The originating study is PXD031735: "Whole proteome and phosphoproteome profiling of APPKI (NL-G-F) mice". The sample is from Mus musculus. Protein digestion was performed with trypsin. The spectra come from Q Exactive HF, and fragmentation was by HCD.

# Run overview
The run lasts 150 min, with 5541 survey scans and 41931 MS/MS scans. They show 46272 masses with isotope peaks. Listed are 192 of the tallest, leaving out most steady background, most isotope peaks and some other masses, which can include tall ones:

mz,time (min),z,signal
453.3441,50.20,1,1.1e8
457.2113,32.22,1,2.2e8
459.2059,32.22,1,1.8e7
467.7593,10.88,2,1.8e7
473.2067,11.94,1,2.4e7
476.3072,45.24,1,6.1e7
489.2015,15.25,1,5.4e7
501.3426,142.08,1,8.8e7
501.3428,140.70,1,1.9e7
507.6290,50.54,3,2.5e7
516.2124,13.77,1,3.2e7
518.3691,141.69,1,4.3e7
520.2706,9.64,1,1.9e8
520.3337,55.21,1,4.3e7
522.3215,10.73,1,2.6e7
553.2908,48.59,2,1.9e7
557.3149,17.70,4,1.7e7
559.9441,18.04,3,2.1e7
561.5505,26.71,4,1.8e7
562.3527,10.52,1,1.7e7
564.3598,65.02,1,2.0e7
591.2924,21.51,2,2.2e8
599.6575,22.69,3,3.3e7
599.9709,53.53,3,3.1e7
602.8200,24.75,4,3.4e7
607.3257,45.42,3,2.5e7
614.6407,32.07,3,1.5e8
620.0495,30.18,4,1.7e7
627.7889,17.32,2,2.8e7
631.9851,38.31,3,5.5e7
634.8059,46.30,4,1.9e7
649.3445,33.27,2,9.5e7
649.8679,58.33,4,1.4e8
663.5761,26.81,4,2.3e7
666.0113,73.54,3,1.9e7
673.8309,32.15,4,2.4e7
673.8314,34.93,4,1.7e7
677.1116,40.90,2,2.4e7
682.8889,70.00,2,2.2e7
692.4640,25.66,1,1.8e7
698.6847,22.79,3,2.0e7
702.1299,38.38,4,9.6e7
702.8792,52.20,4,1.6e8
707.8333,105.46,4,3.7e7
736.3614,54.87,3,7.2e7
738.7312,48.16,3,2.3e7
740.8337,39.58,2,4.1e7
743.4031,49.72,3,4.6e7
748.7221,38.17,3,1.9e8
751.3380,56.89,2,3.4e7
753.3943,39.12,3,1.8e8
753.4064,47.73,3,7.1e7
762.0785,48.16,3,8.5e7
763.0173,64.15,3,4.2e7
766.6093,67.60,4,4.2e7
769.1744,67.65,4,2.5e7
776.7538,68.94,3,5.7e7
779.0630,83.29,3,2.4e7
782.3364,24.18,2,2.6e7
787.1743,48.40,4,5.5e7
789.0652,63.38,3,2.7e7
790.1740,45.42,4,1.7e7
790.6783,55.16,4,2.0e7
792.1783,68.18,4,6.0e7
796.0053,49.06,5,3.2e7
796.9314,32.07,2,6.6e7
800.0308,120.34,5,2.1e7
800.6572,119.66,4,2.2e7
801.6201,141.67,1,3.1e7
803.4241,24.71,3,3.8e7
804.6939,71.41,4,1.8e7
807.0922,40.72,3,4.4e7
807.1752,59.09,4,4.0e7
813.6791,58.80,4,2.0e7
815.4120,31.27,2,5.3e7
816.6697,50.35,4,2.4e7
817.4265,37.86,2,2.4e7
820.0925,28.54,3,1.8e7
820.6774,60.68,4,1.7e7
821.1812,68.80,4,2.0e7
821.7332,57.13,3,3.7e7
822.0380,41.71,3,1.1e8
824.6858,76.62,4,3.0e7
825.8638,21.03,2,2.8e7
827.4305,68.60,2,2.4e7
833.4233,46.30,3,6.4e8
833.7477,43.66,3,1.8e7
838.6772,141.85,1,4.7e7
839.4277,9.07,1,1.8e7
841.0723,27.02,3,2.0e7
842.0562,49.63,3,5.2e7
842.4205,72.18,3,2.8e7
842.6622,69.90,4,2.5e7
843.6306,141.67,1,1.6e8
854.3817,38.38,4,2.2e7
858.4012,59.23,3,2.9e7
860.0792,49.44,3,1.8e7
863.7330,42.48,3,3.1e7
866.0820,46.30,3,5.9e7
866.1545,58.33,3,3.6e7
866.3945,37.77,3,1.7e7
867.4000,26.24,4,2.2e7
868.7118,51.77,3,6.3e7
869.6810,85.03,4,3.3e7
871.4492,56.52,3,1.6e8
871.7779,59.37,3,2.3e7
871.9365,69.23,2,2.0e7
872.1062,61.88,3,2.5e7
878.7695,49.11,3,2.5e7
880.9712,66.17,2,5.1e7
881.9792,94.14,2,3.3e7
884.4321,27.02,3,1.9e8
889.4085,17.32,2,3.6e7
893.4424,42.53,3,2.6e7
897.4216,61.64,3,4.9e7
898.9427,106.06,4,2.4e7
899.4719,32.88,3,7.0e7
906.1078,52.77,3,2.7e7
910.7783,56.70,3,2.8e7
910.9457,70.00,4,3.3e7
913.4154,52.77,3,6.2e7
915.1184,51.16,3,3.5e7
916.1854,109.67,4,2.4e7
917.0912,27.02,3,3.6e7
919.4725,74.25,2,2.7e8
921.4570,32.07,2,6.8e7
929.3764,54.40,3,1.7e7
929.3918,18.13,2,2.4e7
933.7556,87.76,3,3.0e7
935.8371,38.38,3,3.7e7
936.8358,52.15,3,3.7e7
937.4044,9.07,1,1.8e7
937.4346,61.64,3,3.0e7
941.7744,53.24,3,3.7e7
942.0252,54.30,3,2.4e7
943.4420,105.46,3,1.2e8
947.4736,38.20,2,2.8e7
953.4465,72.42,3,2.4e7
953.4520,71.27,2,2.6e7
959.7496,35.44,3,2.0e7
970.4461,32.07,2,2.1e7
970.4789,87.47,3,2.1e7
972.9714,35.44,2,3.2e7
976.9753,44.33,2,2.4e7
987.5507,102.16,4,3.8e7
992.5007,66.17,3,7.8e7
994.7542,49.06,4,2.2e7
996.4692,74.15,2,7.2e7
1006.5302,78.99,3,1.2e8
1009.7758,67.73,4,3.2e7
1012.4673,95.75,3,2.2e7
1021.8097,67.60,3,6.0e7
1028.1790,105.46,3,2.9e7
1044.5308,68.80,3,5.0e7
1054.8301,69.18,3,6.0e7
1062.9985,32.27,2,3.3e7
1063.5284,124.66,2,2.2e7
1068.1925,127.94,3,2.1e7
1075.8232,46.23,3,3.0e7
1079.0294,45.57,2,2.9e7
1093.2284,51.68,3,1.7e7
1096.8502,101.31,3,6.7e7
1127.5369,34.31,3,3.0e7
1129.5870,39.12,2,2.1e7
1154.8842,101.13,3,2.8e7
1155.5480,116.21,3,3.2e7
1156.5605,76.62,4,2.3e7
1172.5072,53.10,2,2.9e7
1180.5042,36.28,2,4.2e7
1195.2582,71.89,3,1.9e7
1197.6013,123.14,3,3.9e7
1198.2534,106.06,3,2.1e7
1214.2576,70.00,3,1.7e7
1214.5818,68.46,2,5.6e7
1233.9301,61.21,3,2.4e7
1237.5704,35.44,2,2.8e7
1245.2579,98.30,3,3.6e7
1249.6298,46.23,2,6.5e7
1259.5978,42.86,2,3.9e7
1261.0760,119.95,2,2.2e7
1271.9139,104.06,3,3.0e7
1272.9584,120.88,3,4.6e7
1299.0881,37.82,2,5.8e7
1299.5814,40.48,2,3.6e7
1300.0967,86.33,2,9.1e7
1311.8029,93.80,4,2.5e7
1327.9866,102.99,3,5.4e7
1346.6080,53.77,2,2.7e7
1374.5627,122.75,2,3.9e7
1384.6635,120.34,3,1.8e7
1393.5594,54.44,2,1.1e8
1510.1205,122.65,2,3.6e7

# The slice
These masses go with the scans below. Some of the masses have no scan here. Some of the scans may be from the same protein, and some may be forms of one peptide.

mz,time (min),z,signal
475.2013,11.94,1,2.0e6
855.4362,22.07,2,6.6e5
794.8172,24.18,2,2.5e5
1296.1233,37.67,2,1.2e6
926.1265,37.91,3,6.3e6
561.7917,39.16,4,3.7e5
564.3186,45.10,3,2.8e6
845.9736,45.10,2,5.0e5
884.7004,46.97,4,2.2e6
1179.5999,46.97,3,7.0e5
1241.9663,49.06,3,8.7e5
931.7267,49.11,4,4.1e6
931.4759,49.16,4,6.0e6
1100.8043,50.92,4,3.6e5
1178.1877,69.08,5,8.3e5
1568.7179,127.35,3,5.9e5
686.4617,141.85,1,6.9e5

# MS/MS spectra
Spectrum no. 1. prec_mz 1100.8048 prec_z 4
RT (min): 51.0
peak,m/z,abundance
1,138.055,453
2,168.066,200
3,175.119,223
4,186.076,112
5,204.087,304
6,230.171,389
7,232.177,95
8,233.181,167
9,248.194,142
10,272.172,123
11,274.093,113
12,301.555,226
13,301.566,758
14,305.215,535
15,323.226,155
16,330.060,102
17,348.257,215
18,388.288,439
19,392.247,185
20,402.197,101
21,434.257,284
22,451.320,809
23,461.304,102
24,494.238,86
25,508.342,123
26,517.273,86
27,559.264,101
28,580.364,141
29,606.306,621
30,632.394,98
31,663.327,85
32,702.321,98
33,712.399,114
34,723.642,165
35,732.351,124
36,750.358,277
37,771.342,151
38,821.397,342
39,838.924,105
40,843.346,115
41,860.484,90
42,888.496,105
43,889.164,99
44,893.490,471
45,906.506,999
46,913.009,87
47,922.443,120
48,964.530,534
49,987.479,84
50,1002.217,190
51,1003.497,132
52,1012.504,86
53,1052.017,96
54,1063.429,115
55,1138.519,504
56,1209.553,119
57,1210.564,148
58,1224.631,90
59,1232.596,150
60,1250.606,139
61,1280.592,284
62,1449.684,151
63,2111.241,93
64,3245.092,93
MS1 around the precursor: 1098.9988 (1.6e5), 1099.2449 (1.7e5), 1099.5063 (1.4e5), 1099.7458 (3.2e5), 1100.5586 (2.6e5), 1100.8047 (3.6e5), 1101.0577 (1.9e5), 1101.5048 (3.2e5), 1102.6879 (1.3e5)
Interpreted peaks: 451.320: y1 +K[+304.2071], 580.364: y2 +E, 893.490: y5 +PSE, 964.530: y6 +A, 434.257: b1 +[+304.2071]-E, 606.306: b3 +GD, 663.327: b4 +G, 750.358: b5 +S, 821.397: b6 +A, 922.443: b7 +T, 1138.519: b9 +TD, 1209.553: b10 +A, 1280.592: b11 +A, 732.351: b5-H2O, 860.484: int(PSK[+304.2071]AGD), 305.215: tag ion, 1210.564: b10 13C
Candidate: [+304.2071]-EGDGSATTDAAPATS[+79.9663]PK[+304.2071]AEEPSK[+304.2071]AGDAPSEEK[+304.2071] as its M+2 isotope
Confidence: about even, 60%
Runners-up: [+304.2071]-EGDGSATTDAAPATSPK[+304.2071]AEEPS[+79.9663]K[+304.2071]AGDAPSEEK[+304.2071] as its M+2 isotope (less likely, 20%); [+304.2071]-EGDGSATTDAAPAT[+79.9663]SPK[+304.2071]AEEPSK[+304.2071]AGDAPSEEK[+304.2071] as its M+2 isotope (less likely, 10%)

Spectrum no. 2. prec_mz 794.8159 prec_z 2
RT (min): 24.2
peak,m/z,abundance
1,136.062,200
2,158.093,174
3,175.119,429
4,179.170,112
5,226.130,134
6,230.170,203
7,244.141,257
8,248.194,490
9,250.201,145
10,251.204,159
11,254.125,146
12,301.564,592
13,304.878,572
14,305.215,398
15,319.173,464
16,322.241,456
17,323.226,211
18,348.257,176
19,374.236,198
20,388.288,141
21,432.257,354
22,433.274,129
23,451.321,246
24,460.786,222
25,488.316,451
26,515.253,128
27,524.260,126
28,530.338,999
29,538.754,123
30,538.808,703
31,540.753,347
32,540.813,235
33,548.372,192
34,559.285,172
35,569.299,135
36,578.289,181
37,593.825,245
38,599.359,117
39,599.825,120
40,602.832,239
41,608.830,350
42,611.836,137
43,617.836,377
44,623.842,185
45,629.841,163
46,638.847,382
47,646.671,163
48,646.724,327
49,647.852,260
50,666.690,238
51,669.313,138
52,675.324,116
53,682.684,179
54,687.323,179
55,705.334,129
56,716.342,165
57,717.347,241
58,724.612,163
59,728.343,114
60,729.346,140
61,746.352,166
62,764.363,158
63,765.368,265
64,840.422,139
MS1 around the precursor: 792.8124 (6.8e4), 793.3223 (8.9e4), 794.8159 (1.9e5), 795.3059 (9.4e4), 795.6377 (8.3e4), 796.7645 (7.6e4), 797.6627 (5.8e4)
Interpreted peaks: no assignments
Candidate: no confident match

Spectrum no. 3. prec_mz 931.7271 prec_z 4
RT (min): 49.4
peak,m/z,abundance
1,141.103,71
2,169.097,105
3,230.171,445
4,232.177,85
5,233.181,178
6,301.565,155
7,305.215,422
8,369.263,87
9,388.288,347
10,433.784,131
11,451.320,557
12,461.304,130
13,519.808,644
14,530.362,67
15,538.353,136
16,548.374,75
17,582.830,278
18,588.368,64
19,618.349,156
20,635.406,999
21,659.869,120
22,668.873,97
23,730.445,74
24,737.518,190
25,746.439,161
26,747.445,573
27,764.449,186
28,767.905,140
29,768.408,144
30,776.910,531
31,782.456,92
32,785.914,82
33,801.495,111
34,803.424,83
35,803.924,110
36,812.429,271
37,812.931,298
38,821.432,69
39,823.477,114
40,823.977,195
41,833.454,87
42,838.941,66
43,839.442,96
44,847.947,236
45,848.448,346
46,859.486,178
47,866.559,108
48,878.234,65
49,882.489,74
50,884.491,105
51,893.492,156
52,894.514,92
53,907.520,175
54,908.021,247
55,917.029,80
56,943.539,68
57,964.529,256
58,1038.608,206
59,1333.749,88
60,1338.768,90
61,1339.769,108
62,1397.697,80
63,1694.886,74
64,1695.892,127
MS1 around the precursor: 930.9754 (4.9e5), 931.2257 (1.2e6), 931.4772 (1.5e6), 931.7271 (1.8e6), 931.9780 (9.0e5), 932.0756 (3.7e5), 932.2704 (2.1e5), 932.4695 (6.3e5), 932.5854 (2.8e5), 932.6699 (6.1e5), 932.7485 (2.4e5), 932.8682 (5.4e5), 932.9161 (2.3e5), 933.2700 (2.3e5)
Interpreted peaks: 451.320: y1 +K[+304.2071], 538.353: y2 +S, 635.406: y3 +P, 764.449: y4 +E, 893.492: y5 +E, 964.529: y6 +A, 747.445: y8²⁺ +PK[+304.2071], 737.518: b1 +[+304.2071]-K[+304.2071], 369.263: b1²⁺, 866.559: b2 +E, 433.784: b2²⁺, 1038.608: b4 +GD, 519.808: b4²⁺, 746.439: y4-H2O, 582.830: b6-H3PO4²⁺, 618.349: b7-H3PO4²⁺, 668.873: b8-H3PO4²⁺, 776.910: b10-H3PO4²⁺, 812.429: b11-H3PO4²⁺, 1694.886: b12-H3PO4, 847.947: b12-H3PO4²⁺, 141.103: int(AP-CO), 169.097: int(AP), 530.362: int(PK[+304.2071]), 730.445: int(PK[+304.2071]AE), 859.486: int(PK[+304.2071]AEE), 305.215: tag ion, 812.931: b11-H3PO4²⁺ 13C, 848.448: b12-H3PO4²⁺ 13C, 1695.892: b12-H3PO4 13C
Candidate: [+304.2071]-K[+304.2071]EGDGS[+79.9663]ATTDAAPATS[+79.9663]PK[+304.2071]AEEPSK[+304.2071] as its M+2 isotope
Confidence: highly likely, 85%
Runners-up: [+304.2071]-K[+304.2071]EGDGS[+79.9663]ATTDAAPAT[+79.9663]SPK[+304.2071]AEEPSK[+304.2071] as its M+2 isotope (less likely, 15%)

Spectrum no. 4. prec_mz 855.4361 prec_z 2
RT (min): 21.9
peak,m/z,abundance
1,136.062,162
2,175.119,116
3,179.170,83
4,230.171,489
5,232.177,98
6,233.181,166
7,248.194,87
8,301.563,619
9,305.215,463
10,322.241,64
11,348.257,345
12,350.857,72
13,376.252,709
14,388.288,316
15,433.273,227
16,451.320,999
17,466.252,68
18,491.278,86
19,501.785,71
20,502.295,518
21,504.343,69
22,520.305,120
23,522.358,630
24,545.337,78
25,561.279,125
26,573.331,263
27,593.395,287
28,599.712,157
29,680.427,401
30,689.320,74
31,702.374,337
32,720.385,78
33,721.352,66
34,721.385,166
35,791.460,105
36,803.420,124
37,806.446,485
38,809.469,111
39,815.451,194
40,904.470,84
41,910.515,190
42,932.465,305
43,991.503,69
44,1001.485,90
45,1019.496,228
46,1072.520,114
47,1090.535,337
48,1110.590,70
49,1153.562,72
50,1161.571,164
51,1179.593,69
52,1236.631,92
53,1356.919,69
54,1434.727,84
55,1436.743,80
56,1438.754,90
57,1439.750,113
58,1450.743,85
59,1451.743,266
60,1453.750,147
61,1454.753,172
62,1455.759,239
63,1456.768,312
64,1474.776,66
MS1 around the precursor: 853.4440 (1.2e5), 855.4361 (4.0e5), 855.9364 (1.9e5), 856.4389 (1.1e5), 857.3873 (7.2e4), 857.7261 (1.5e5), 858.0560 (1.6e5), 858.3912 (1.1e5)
Interpreted peaks: 451.320: y1 +K[+304.2071], 522.358: y2 +A, 593.395: y3 +A, 680.427: y4 +S, 809.469: y5 +E, 910.515: y6 +T, 1110.590: y8 +AE, 376.252: b1 +[+304.2071]-A, 433.273: b2 +G, 791.460: y5-H2O, 1236.631: y10-H3PO4, 502.295: b3-H3PO4, 573.331: b4-H3PO4, 702.374: b5-H3PO4, 803.420: b6-H3PO4, 932.465: b7-H3PO4, 1019.496: b8-H3PO4, 1090.535: b9-H3PO4, 1161.571: b10-H3PO4, 348.257: a1, 806.446: p-H3PO4²⁺, 305.215: tag ion
Candidate: [+304.2071]-AGS[+79.9663]AETESAAK[+304.2071]
Confidence: highly likely, 95%

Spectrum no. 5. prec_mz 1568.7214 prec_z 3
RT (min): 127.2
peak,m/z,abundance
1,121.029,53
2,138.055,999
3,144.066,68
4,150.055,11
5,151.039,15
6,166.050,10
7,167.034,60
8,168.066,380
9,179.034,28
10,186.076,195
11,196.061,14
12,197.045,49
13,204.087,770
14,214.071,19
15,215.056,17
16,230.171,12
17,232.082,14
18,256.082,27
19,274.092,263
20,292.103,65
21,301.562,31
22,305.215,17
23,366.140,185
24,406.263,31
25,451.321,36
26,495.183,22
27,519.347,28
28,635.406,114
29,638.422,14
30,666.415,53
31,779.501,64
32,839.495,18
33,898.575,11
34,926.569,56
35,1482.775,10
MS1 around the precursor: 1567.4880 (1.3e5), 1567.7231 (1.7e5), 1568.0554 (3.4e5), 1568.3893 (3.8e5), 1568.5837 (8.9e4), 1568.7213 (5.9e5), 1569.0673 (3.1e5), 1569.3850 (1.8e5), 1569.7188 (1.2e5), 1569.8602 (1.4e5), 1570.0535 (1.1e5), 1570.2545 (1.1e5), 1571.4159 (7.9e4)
Interpreted peaks: no assignments
Candidate: no confident match

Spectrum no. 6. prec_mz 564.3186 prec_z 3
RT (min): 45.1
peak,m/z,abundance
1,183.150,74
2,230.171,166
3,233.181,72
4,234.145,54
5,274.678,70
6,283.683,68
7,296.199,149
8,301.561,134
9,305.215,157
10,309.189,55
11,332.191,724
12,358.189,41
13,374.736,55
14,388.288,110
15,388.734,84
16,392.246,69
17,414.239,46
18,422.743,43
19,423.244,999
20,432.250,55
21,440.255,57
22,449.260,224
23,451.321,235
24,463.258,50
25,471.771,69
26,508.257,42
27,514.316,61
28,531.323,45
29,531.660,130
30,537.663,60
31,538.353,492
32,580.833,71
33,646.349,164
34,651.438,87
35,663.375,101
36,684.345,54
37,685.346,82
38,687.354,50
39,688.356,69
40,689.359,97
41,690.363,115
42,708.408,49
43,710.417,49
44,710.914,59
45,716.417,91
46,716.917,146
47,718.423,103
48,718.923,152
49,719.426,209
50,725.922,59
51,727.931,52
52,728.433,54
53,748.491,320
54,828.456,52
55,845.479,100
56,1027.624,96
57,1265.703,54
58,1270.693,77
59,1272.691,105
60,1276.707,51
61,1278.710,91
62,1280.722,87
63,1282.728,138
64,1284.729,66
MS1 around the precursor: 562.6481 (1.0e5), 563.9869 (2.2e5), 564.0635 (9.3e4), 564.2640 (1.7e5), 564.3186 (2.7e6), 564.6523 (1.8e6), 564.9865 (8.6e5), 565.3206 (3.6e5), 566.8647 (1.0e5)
Interpreted peaks: 451.321: y1 +K[+304.2071], 538.353: y2 +S, 651.438: y3 +I, 748.491: y4 +P, 392.246: b1 +[+304.2071]-S, 274.678: b2²⁺ +R, 663.375: b3 +D, 332.191: b3²⁺, 388.734: b4²⁺ +L, 531.323: b2-NH3, 646.349: b3-NH3, 845.479: b5-H3PO4, 423.244: b5-H3PO4²⁺, 471.771: b6-H3PO4²⁺, 531.660: p-H3PO4³⁺, 305.215: tag ion
Candidate: [+304.2071]-SRDLS[+79.9663]PISK[+304.2071]
Confidence: almost certain, 99%

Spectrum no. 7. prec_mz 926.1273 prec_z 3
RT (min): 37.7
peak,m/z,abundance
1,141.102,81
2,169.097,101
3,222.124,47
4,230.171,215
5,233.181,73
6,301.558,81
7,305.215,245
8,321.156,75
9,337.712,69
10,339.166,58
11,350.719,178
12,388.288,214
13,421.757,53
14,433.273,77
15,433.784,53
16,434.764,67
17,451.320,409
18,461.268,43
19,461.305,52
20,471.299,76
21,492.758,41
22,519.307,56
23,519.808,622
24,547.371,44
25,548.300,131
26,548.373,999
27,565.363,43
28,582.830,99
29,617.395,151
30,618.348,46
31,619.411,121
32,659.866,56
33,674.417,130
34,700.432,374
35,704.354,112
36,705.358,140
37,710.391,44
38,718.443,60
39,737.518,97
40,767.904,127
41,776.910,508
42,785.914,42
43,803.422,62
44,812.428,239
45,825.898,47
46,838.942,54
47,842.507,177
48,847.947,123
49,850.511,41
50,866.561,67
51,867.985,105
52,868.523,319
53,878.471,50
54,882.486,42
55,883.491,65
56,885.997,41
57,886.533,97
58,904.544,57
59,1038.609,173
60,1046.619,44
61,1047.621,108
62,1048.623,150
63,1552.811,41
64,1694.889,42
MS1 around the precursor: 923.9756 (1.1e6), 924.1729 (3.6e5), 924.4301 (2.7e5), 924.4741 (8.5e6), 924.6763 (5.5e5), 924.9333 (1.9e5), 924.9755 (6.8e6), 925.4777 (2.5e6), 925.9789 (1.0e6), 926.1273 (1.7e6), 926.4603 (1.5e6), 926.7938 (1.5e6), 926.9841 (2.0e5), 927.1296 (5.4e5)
Interpreted peaks: 451.320: y1 +K[+304.2071], 548.373: y2 +P, 492.758: y6²⁺, 737.518: b1 +[+304.2071]-K[+304.2071], 866.561: b2 +E, 433.784: b2²⁺, 1038.609: b4 +GD, 519.808: b4²⁺, 825.898: b10²⁺, 617.395: y3-H3PO4, 718.443: y4-H3PO4, 886.533: y6-H3PO4, 582.830: b6-H3PO4²⁺, 618.348: b7-H3PO4²⁺, 1552.811: b10-H3PO4, 776.910: b10-H3PO4²⁺, 812.428: b11-H3PO4²⁺, 1694.889: b12-H3PO4, 847.947: b12-H3PO4²⁺, 141.102: int(AP-CO), 169.097: int(AP), 305.215: tag ion
Candidate: [+304.2071]-K[+304.2071]EGDGS[+79.9663]ATTDAAPATS[+79.9663]PK[+304.2071]
Confidence: highly likely, 95%

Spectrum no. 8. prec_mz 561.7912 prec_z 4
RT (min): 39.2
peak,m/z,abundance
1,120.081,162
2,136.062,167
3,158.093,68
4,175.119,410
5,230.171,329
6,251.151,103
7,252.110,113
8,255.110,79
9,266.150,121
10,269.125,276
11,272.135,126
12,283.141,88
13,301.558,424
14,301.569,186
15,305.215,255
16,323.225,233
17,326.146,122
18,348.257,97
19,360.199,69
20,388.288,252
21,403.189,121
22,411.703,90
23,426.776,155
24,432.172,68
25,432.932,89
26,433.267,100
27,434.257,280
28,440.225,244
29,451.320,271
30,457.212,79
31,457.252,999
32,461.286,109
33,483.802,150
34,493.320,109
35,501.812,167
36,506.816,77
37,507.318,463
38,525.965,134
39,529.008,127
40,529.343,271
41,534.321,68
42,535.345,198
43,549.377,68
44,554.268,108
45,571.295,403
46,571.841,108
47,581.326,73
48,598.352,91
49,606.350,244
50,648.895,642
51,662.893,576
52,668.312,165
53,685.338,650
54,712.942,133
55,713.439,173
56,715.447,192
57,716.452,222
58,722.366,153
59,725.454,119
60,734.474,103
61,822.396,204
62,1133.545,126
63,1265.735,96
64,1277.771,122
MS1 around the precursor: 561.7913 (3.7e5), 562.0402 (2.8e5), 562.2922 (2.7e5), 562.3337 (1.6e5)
Interpreted peaks: 175.119: y1 +R, 360.199: y3 +AN, 457.252: y4 +P, 571.295: y5 +N, 685.338: y6 +N, 822.396: y7 +H, 411.703: y7²⁺, 434.257: b1 +[+304.2071]-E, 581.326: b2 +F, 507.318: b3²⁺ +K[+304.2071], 571.841: b4²⁺ +E, 158.093: y1-NH3, 272.135: y2-NH3, 440.225: y4-NH3, 554.268: y5-NH3, 668.312: y6-NH3, 403.189: y7-NH3²⁺, 1133.545: y10-H3PO4, 606.350: b5-H3PO4²⁺, 662.893: b6-H3PO4²⁺, 251.151: int(LH), 252.110: int(HN), 283.141: int(NPA), 326.146: int(NNP), 120.081: Imm-F, 305.215: tag ion
Candidate: [+304.2071]-EFK[+304.2071]ES[+79.9663]LHNNPANR
Confidence: almost certain, 99%

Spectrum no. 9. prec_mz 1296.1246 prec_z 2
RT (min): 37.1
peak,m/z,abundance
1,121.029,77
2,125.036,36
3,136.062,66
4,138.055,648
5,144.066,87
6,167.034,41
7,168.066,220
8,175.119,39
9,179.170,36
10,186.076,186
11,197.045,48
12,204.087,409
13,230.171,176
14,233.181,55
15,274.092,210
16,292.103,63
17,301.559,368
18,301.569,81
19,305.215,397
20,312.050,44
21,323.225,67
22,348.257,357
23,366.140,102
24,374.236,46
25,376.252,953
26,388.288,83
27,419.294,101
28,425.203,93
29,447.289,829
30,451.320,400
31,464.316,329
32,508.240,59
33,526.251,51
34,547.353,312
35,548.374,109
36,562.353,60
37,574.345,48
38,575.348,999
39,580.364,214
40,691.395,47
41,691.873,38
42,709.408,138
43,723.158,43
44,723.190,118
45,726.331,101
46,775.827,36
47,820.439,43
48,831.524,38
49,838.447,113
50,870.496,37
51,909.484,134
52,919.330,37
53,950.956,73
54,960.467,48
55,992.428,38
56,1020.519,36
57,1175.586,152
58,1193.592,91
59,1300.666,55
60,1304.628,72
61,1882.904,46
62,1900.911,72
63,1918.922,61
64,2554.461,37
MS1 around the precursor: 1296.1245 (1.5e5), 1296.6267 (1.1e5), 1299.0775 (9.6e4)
Interpreted peaks: 451.320: y1 +K[+304.2071], 580.364: y2 +E, 709.408: y3 +E, 838.447: y4 +E, 909.484: y5 +A, 376.252: b1 +[+304.2071]-A, 447.289: b2 +A, 575.348: b3 +Q, 870.496: b6 +PPT, 1300.666: b10, 562.353: y2-H2O, 691.395: y3-H2O, 820.439: y4-H2O, 1020.519: y6-NH3, 1193.592: y8-H3PO4, 1918.922: y15-H3PO4, 348.257: a1, 419.294: a2, 547.353: a3, 425.203: int(PPTE), 526.251: int(PPTET), 305.215: tag ion
Candidate: [+304.2071]-AAQPPTETAES[+79.9663]SQAEEEK[+304.2071]
Confidence: about even, 55%
Runners-up: [+304.2071]-AAQPPTETAESS[+79.9663]QAEEEK[+304.2071] (about even, 40%)

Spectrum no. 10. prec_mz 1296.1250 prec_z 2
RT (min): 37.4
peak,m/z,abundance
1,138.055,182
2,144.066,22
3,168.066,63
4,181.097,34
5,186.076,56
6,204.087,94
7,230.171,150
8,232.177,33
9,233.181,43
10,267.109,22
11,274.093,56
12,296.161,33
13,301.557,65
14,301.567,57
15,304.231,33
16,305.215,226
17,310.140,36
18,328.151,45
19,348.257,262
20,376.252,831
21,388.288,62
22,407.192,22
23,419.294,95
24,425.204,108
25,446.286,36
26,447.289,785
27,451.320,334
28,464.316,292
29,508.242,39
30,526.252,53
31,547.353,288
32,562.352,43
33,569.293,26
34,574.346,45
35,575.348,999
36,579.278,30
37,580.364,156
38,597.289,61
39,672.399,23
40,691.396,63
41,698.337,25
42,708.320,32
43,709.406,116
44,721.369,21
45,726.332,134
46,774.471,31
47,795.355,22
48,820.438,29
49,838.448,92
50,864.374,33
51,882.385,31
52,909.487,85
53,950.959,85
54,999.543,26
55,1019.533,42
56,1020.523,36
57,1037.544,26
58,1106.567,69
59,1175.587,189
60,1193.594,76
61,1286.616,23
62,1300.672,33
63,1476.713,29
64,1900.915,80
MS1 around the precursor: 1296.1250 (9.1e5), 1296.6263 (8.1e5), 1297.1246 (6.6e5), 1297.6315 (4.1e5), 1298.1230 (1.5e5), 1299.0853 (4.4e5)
Interpreted peaks: 451.320: y1 +K[+304.2071], 580.364: y2 +E, 709.406: y3 +E, 838.448: y4 +E, 909.487: y5 +A, 1037.544: y6 +Q, 376.252: b1 +[+304.2071]-A, 447.289: b2 +A, 575.348: b3 +Q, 672.399: b4 +P, 999.543: b7 +PTE, 1300.672: b10 +TAE, 562.352: y2-H2O, 691.396: y3-H2O, 820.438: y4-H2O, 1019.533: y6-H2O, 1020.523: y6-NH3, 1106.567: y7-H3PO4, 1193.594: y8-H3PO4, 348.257: a1, 419.294: a2, 547.353: a3, 296.161: int(PPT), 310.140: int(PTE-H2O), 328.151: int(PTE), 425.204: int(PPTE), 526.252: int(PPTET), 597.289: int(PPTETA), 305.215: tag ion
Candidate: [+304.2071]-AAQPPTETAESS[+79.9663]QAEEEK[+304.2071]
Confidence: highly likely, 85%
Runners-up: [+304.2071]-AAQPPTETAES[+79.9663]SQAEEEK[+304.2071] (less likely, 10%)

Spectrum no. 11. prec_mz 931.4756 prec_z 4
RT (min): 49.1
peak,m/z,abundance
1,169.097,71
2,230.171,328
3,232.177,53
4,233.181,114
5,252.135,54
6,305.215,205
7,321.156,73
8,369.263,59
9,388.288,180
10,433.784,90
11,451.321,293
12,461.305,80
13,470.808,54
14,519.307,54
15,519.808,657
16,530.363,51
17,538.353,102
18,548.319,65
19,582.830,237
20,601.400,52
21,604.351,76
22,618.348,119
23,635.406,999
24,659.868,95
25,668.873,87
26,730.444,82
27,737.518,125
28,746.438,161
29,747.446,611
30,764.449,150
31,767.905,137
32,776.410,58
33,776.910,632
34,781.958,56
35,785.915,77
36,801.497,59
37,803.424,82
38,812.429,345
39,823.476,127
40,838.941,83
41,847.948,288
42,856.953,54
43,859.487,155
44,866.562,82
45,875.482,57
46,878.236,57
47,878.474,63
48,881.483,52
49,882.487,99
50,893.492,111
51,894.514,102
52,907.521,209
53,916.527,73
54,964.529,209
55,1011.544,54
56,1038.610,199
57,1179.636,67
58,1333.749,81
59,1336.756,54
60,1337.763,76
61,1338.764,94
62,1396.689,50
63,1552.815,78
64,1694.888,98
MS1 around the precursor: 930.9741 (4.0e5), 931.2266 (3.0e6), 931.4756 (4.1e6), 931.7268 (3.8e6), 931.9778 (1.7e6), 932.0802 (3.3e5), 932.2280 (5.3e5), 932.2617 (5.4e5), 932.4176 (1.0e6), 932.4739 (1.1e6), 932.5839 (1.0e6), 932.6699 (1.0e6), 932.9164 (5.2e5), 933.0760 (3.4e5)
Interpreted peaks: 451.321: y1 +K[+304.2071], 538.353: y2 +S, 635.406: y3 +P, 764.449: y4 +E, 893.492: y5 +E, 964.529: y6 +A, 747.446: y8²⁺ +PK[+304.2071], 737.518: b1 +[+304.2071]-K[+304.2071], 369.263: b1²⁺, 866.562: b2 +E, 433.784: b2²⁺, 1038.610: b4 +GD, 519.808: b4²⁺, 548.319: b5²⁺ +G, 746.438: y4-H2O, 875.482: y5-H2O, 781.958: y9-H3PO4²⁺, 916.527: y12-H3PO4²⁺, 582.830: b6-H3PO4²⁺, 618.348: b7-H3PO4²⁺, 668.873: b8-H3PO4²⁺, 1552.815: b10-H3PO4, 776.910: b10-H3PO4²⁺, 812.429: b11-H3PO4²⁺, 1694.888: b12-H3PO4, 847.948: b12-H3PO4²⁺, 169.097: int(AP), 530.363: int(PK[+304.2071]), 601.400: int(PK[+304.2071]A), 730.444: int(PK[+304.2071]AE), 859.487: int(PK[+304.2071]AEE), 305.215: tag ion
Candidate: [+304.2071]-K[+304.2071]EGDGS[+79.9663]ATTDAAPATS[+79.9663]PK[+304.2071]AEEPSK[+304.2071] as its M+1 isotope
Confidence: almost certain, 98%

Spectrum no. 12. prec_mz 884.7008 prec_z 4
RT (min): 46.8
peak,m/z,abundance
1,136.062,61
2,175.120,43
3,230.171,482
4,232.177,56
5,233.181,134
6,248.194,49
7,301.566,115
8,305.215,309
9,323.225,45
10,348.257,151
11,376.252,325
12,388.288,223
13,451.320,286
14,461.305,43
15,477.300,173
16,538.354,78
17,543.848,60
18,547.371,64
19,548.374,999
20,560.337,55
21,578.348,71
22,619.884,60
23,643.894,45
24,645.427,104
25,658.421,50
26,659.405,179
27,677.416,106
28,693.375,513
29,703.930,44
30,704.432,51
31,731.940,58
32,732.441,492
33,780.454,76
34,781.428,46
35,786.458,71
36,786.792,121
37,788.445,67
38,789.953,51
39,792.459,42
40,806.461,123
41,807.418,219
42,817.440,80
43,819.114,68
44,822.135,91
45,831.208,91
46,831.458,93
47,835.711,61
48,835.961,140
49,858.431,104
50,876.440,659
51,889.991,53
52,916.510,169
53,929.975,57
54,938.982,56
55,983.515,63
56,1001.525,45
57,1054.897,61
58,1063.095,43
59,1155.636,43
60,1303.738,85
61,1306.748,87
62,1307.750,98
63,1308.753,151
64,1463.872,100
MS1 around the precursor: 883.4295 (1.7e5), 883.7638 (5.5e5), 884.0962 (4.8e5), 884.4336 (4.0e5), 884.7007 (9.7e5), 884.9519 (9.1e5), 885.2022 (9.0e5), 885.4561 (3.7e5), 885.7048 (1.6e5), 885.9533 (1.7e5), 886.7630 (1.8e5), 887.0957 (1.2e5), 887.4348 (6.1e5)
Interpreted peaks: 451.320: y1 +K[+304.2071], 548.374: y2 +P, 677.416: y3 +E, 806.461: y4 +E, 619.884: y5²⁺ +K[+304.2071], 703.930: y7²⁺ +PA, 1463.872: y8 +G, 732.441: y8²⁺, 789.953: y9²⁺ +D, 889.991: y11²⁺ +AE, 376.252: b1 +[+304.2071]-A, 477.300: b2 +T, 578.348: b3 +T, 693.375: b4 +D, 807.418: b5 +N, 659.405: y3-H2O, 788.445: y4-H2O, 560.337: b3-H2O, 876.440: b6-H3PO4, 348.257: a1, 658.421: int(GPAK[+304.2071]), 305.215: tag ion, 704.432: y7²⁺ 13C
Candidate: [+304.2071]-ATTDNS[+79.9663]PS[+79.9663]SK[+304.2071]AEDGPAK[+304.2071]EEPK[+304.2071]
Confidence: about even, 50%
Runners-up: [+304.2071]-ATTDNS[+79.9663]PSS[+79.9663]K[+304.2071]AEDGPAK[+304.2071]EEPK[+304.2071] (about even, 45%)

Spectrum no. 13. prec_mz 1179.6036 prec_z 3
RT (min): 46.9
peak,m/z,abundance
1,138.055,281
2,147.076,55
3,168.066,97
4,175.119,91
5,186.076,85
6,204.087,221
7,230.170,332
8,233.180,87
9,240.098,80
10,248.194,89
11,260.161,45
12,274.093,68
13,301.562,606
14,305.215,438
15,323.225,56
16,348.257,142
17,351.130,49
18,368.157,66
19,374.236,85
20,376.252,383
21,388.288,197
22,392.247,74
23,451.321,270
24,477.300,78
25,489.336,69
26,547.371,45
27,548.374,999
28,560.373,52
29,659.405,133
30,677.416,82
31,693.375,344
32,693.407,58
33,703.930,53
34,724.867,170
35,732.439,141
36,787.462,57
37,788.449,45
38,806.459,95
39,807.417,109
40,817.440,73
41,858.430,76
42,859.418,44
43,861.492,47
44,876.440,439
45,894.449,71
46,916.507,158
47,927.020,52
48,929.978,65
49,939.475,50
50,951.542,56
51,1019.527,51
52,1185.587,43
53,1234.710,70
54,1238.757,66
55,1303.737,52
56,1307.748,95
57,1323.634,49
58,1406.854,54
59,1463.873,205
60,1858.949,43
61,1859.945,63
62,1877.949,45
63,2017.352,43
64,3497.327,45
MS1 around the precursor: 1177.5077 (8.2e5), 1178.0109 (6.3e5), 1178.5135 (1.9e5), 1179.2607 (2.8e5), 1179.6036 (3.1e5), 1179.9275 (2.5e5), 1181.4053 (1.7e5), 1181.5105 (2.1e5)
Interpreted peaks: 451.321: y1 +K[+304.2071], 548.374: y2 +P, 677.416: y3 +E, 806.459: y4 +E, 1238.757: y5 +K[+304.2071], 1406.854: y7 +PA, 703.930: y7²⁺, 1463.873: y8 +G, 732.439: y8²⁺, 376.252: b1 +[+304.2071]-A, 477.300: b2 +T, 693.375: b4 +TD, 807.417: b5 +N, 894.449: b6 +S, 659.405: y3-H2O, 788.449: y4-H2O, 876.440: b6-H2O, 348.257: a1, 305.215: tag ion
Candidate: [+304.2071]-ATTDNSPS[+79.9663]S[+79.9663]K[+304.2071]AEDGPAK[+304.2071]EEPK[+304.2071] as its M+1 isotope
Confidence: about even, 40%
Runners-up: [+304.2071]-ATTDNS[+79.9663]PSS[+79.9663]K[+304.2071]AEDGPAK[+304.2071]EEPK[+304.2071] as its M+1 isotope (less likely, 30%); [+304.2071]-ATTDNS[+79.9663]PS[+79.9663]SK[+304.2071]AEDGPAK[+304.2071]EEPK[+304.2071] as its M+1 isotope (less likely, 25%)

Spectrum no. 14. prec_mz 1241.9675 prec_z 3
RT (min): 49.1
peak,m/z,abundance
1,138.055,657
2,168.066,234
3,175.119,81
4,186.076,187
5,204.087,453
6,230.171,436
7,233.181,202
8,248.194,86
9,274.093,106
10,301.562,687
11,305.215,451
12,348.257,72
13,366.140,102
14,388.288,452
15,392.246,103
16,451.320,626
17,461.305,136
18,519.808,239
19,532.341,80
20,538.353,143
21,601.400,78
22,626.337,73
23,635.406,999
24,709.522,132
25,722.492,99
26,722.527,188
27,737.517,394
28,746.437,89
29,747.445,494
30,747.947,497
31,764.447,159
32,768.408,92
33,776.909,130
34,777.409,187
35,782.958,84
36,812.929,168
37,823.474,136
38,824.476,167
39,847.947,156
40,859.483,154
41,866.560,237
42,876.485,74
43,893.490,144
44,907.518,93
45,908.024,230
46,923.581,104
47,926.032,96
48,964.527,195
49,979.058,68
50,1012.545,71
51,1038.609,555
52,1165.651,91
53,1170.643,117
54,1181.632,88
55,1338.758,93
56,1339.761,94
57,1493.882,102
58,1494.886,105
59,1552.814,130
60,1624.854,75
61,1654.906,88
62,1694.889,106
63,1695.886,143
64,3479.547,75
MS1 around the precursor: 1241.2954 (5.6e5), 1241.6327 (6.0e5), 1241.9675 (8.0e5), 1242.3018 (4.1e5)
Interpreted peaks: 451.320: y1 +K[+304.2071], 538.353: y2 +S, 635.406: y3 +P, 764.447: y4 +E, 893.490: y5 +E, 964.527: y6 +A, 1493.882: y8 +PK[+304.2071], 747.445: y8²⁺, 737.517: b1 +[+304.2071]-K[+304.2071], 866.560: b2 +E, 923.581: b3 +G, 1038.609: b4 +D, 519.808: b4²⁺, 746.437: y4-H2O, 1181.632: y18-H3PO4²⁺, 1552.814: b10-H3PO4, 776.909: b10-H3PO4²⁺, 1694.889: b12-H3PO4, 847.947: b12-H3PO4²⁺, 709.522: a1, 601.400: int(PK[+304.2071]A), 859.483: int(PK[+304.2071]AEE), 305.215: tag ion, 747.947: y8²⁺ 13C, 777.409: b10-H3PO4²⁺ 13C, 1494.886: y8 13C, 1695.886: b12-H3PO4 13C
Candidate: [+304.2071]-K[+304.2071]EGDGS[+79.9663]ATTDAAPATS[+79.9663]PK[+304.2071]AEEPSK[+304.2071] as its M+2 isotope
Confidence: more likely than not, 65%
Runners-up: [+304.2071]-K[+304.2071]EGDGSATT[+79.9663]DAAPATS[+79.9663]PK[+304.2071]AEEPSK[+304.2071] as its M+2 isotope (less likely, 15%); [+304.2071]-K[+304.2071]EGDGSAT[+79.9663]TDAAPATS[+79.9663]PK[+304.2071]AEEPSK[+304.2071] as its M+2 isotope (less likely, 10%)

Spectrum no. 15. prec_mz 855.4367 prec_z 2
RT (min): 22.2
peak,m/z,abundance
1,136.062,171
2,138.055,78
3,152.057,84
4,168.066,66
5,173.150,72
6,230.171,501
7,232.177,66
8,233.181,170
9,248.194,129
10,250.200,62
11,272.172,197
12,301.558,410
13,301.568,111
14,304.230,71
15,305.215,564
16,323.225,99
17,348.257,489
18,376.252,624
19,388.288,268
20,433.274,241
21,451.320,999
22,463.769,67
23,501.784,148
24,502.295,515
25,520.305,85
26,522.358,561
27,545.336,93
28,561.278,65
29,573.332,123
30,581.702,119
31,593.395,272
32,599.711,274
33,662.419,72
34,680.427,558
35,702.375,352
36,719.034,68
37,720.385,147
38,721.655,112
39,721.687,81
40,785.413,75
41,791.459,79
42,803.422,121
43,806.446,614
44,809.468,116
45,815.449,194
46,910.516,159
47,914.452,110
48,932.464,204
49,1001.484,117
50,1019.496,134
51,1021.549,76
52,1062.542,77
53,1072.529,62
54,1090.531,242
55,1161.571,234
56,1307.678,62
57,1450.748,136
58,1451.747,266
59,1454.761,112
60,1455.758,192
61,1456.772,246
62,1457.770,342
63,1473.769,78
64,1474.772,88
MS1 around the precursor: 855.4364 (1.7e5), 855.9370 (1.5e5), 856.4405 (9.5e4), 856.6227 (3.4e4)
The same precursor as scan 4 and at about the same time. Shared peaks include scan 4's b1, b2, y1, y2, y3, y4, y5 and y6.
Interpreted peaks: 451.320: y1 +K[+304.2071], 522.358: y2 +A, 593.395: y3 +A, 680.427: y4 +S, 809.468: y5 +E, 910.516: y6 +T, 376.252: b1 +[+304.2071]-A, 433.274: b2 +G, 662.419: y4-H2O, 791.459: y5-H2O, 1021.549: y7-H2O, 502.295: b3-H3PO4, 573.332: b4-H3PO4, 702.375: b5-H3PO4, 803.422: b6-H3PO4, 932.464: b7-H3PO4, 1019.496: b8-H3PO4, 1090.531: b9-H3PO4, 1161.571: b10-H3PO4, 348.257: a1, 806.446: p-H3PO4²⁺, 305.215: tag ion
Candidate: [+304.2071]-AGS[+79.9663]AETESAAK[+304.2071]
Confidence: highly likely, 95%

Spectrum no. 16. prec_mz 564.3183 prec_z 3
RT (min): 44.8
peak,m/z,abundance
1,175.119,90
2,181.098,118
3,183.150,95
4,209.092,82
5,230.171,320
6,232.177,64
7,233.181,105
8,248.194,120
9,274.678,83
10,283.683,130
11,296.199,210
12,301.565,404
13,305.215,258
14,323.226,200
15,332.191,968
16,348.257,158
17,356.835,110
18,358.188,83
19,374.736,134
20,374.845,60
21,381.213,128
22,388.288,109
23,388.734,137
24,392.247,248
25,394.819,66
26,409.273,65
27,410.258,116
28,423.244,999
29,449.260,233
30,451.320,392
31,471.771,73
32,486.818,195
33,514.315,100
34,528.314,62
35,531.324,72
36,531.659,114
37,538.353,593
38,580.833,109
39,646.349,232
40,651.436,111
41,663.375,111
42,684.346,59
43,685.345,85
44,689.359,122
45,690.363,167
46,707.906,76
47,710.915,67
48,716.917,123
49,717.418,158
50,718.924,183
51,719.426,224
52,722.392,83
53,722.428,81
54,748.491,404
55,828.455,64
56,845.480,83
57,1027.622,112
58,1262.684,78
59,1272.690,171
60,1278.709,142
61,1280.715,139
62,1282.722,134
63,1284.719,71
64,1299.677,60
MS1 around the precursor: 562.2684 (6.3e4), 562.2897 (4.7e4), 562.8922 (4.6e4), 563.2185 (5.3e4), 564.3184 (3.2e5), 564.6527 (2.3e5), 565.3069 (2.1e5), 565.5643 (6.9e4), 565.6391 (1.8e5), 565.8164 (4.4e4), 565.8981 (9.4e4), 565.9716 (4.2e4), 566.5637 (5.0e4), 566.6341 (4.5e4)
The same precursor as scan 6 and at about the same time. The peaks in common include scan 6's b2²⁺, b3, b3²⁺, b4²⁺, y1, y2, y3 and y4.
Interpreted peaks: 451.320: y1 +K[+304.2071], 538.353: y2 +S, 651.436: y3 +I, 748.491: y4 +P, 392.247: b1 +[+304.2071]-S, 274.678: b2²⁺ +R, 663.375: b3 +D, 332.191: b3²⁺, 388.734: b4²⁺ +L, 531.324: b2-NH3, 646.349: b3-NH3, 845.480: b5-H3PO4, 423.244: b5-H3PO4²⁺, 471.771: b6-H3PO4²⁺, 528.314: b7-H3PO4²⁺, 531.659: p-H3PO4³⁺, 305.215: tag ion
Candidate: [+304.2071]-SRDLS[+79.9663]PISK[+304.2071]
Confidence: almost certain, 99%

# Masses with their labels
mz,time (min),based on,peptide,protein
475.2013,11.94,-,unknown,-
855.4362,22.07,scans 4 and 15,[+304.2071]-AGS[+79.9663]AETESAAK[+304.2071],Gap43
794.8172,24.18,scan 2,unknown,-
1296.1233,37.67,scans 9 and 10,[+304.2071]-AAQPPTETAESS[+79.9663]QAEEEK[+304.2071] (site uncertain),Gap43
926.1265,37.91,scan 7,[+304.2071]-K[+304.2071]EGDGS[+79.9663]ATTDAAPATS[+79.9663]PK[+304.2071],Gap43
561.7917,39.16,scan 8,[+304.2071]-EFK[+304.2071]ES[+79.9663]LHNNPANR,Cacng3
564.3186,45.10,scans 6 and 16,[+304.2071]-SRDLS[+79.9663]PISK[+304.2071],Cacng3
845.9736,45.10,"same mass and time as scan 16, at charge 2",[+304.2071]-SRDLS[+79.9663]PISK[+304.2071],Cacng3
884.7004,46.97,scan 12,[+304.2071]-ATTDNS[+79.9663]PS[+79.9663]SK[+304.2071]AEDGPAK[+304.2071]EEPK[+304.2071] (site uncertain),Gap43
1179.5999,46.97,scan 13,[+304.2071]-ATTDNSPS[+79.9663]S[+79.9663]K[+304.2071]AEDGPAK[+304.2071]EEPK[+304.2071] as its M+1 isotope (site uncertain),Gap43
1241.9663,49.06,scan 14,[+304.2071]-K[+304.2071]EGDGS[+79.9663]ATTDAAPATS[+79.9663]PK[+304.2071]AEEPSK[+304.2071] as its M+2 isotope (site uncertain),Gap43
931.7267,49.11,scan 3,[+304.2071]-K[+304.2071]EGDGS[+79.9663]ATTDAAPATS[+79.9663]PK[+304.2071]AEEPSK[+304.2071] as its M+2 isotope (site uncertain),Gap43
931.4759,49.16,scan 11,[+304.2071]-K[+304.2071]EGDGS[+79.9663]ATTDAAPATS[+79.9663]PK[+304.2071]AEEPSK[+304.2071] as its M+1 isotope,Gap43
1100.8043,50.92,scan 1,[+304.2071]-EGDGSATTDAAPATS[+79.9663]PK[+304.2071]AEEPSK[+304.2071]AGDAPSEEK[+304.2071] as its M+2 isotope (site uncertain),Gap43
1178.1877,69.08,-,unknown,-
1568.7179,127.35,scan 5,unknown,-
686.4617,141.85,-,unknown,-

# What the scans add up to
- Scans 1, 3, 4, 7, 9, 10, 11, 12, 13, 14 and 15: 6 peptides of Neuromodulin (Gap43, P06837). These scans cover residues 81-113, 126-157 and 182-199 of its 227 residues.
- Scans 6, 8 and 16: 2 peptides of Voltage-dependent calcium channel gamma-3 subunit (Cacng3, Q9JJV5). These scans cover residues 244-252 and 298-310 of its 315 residues.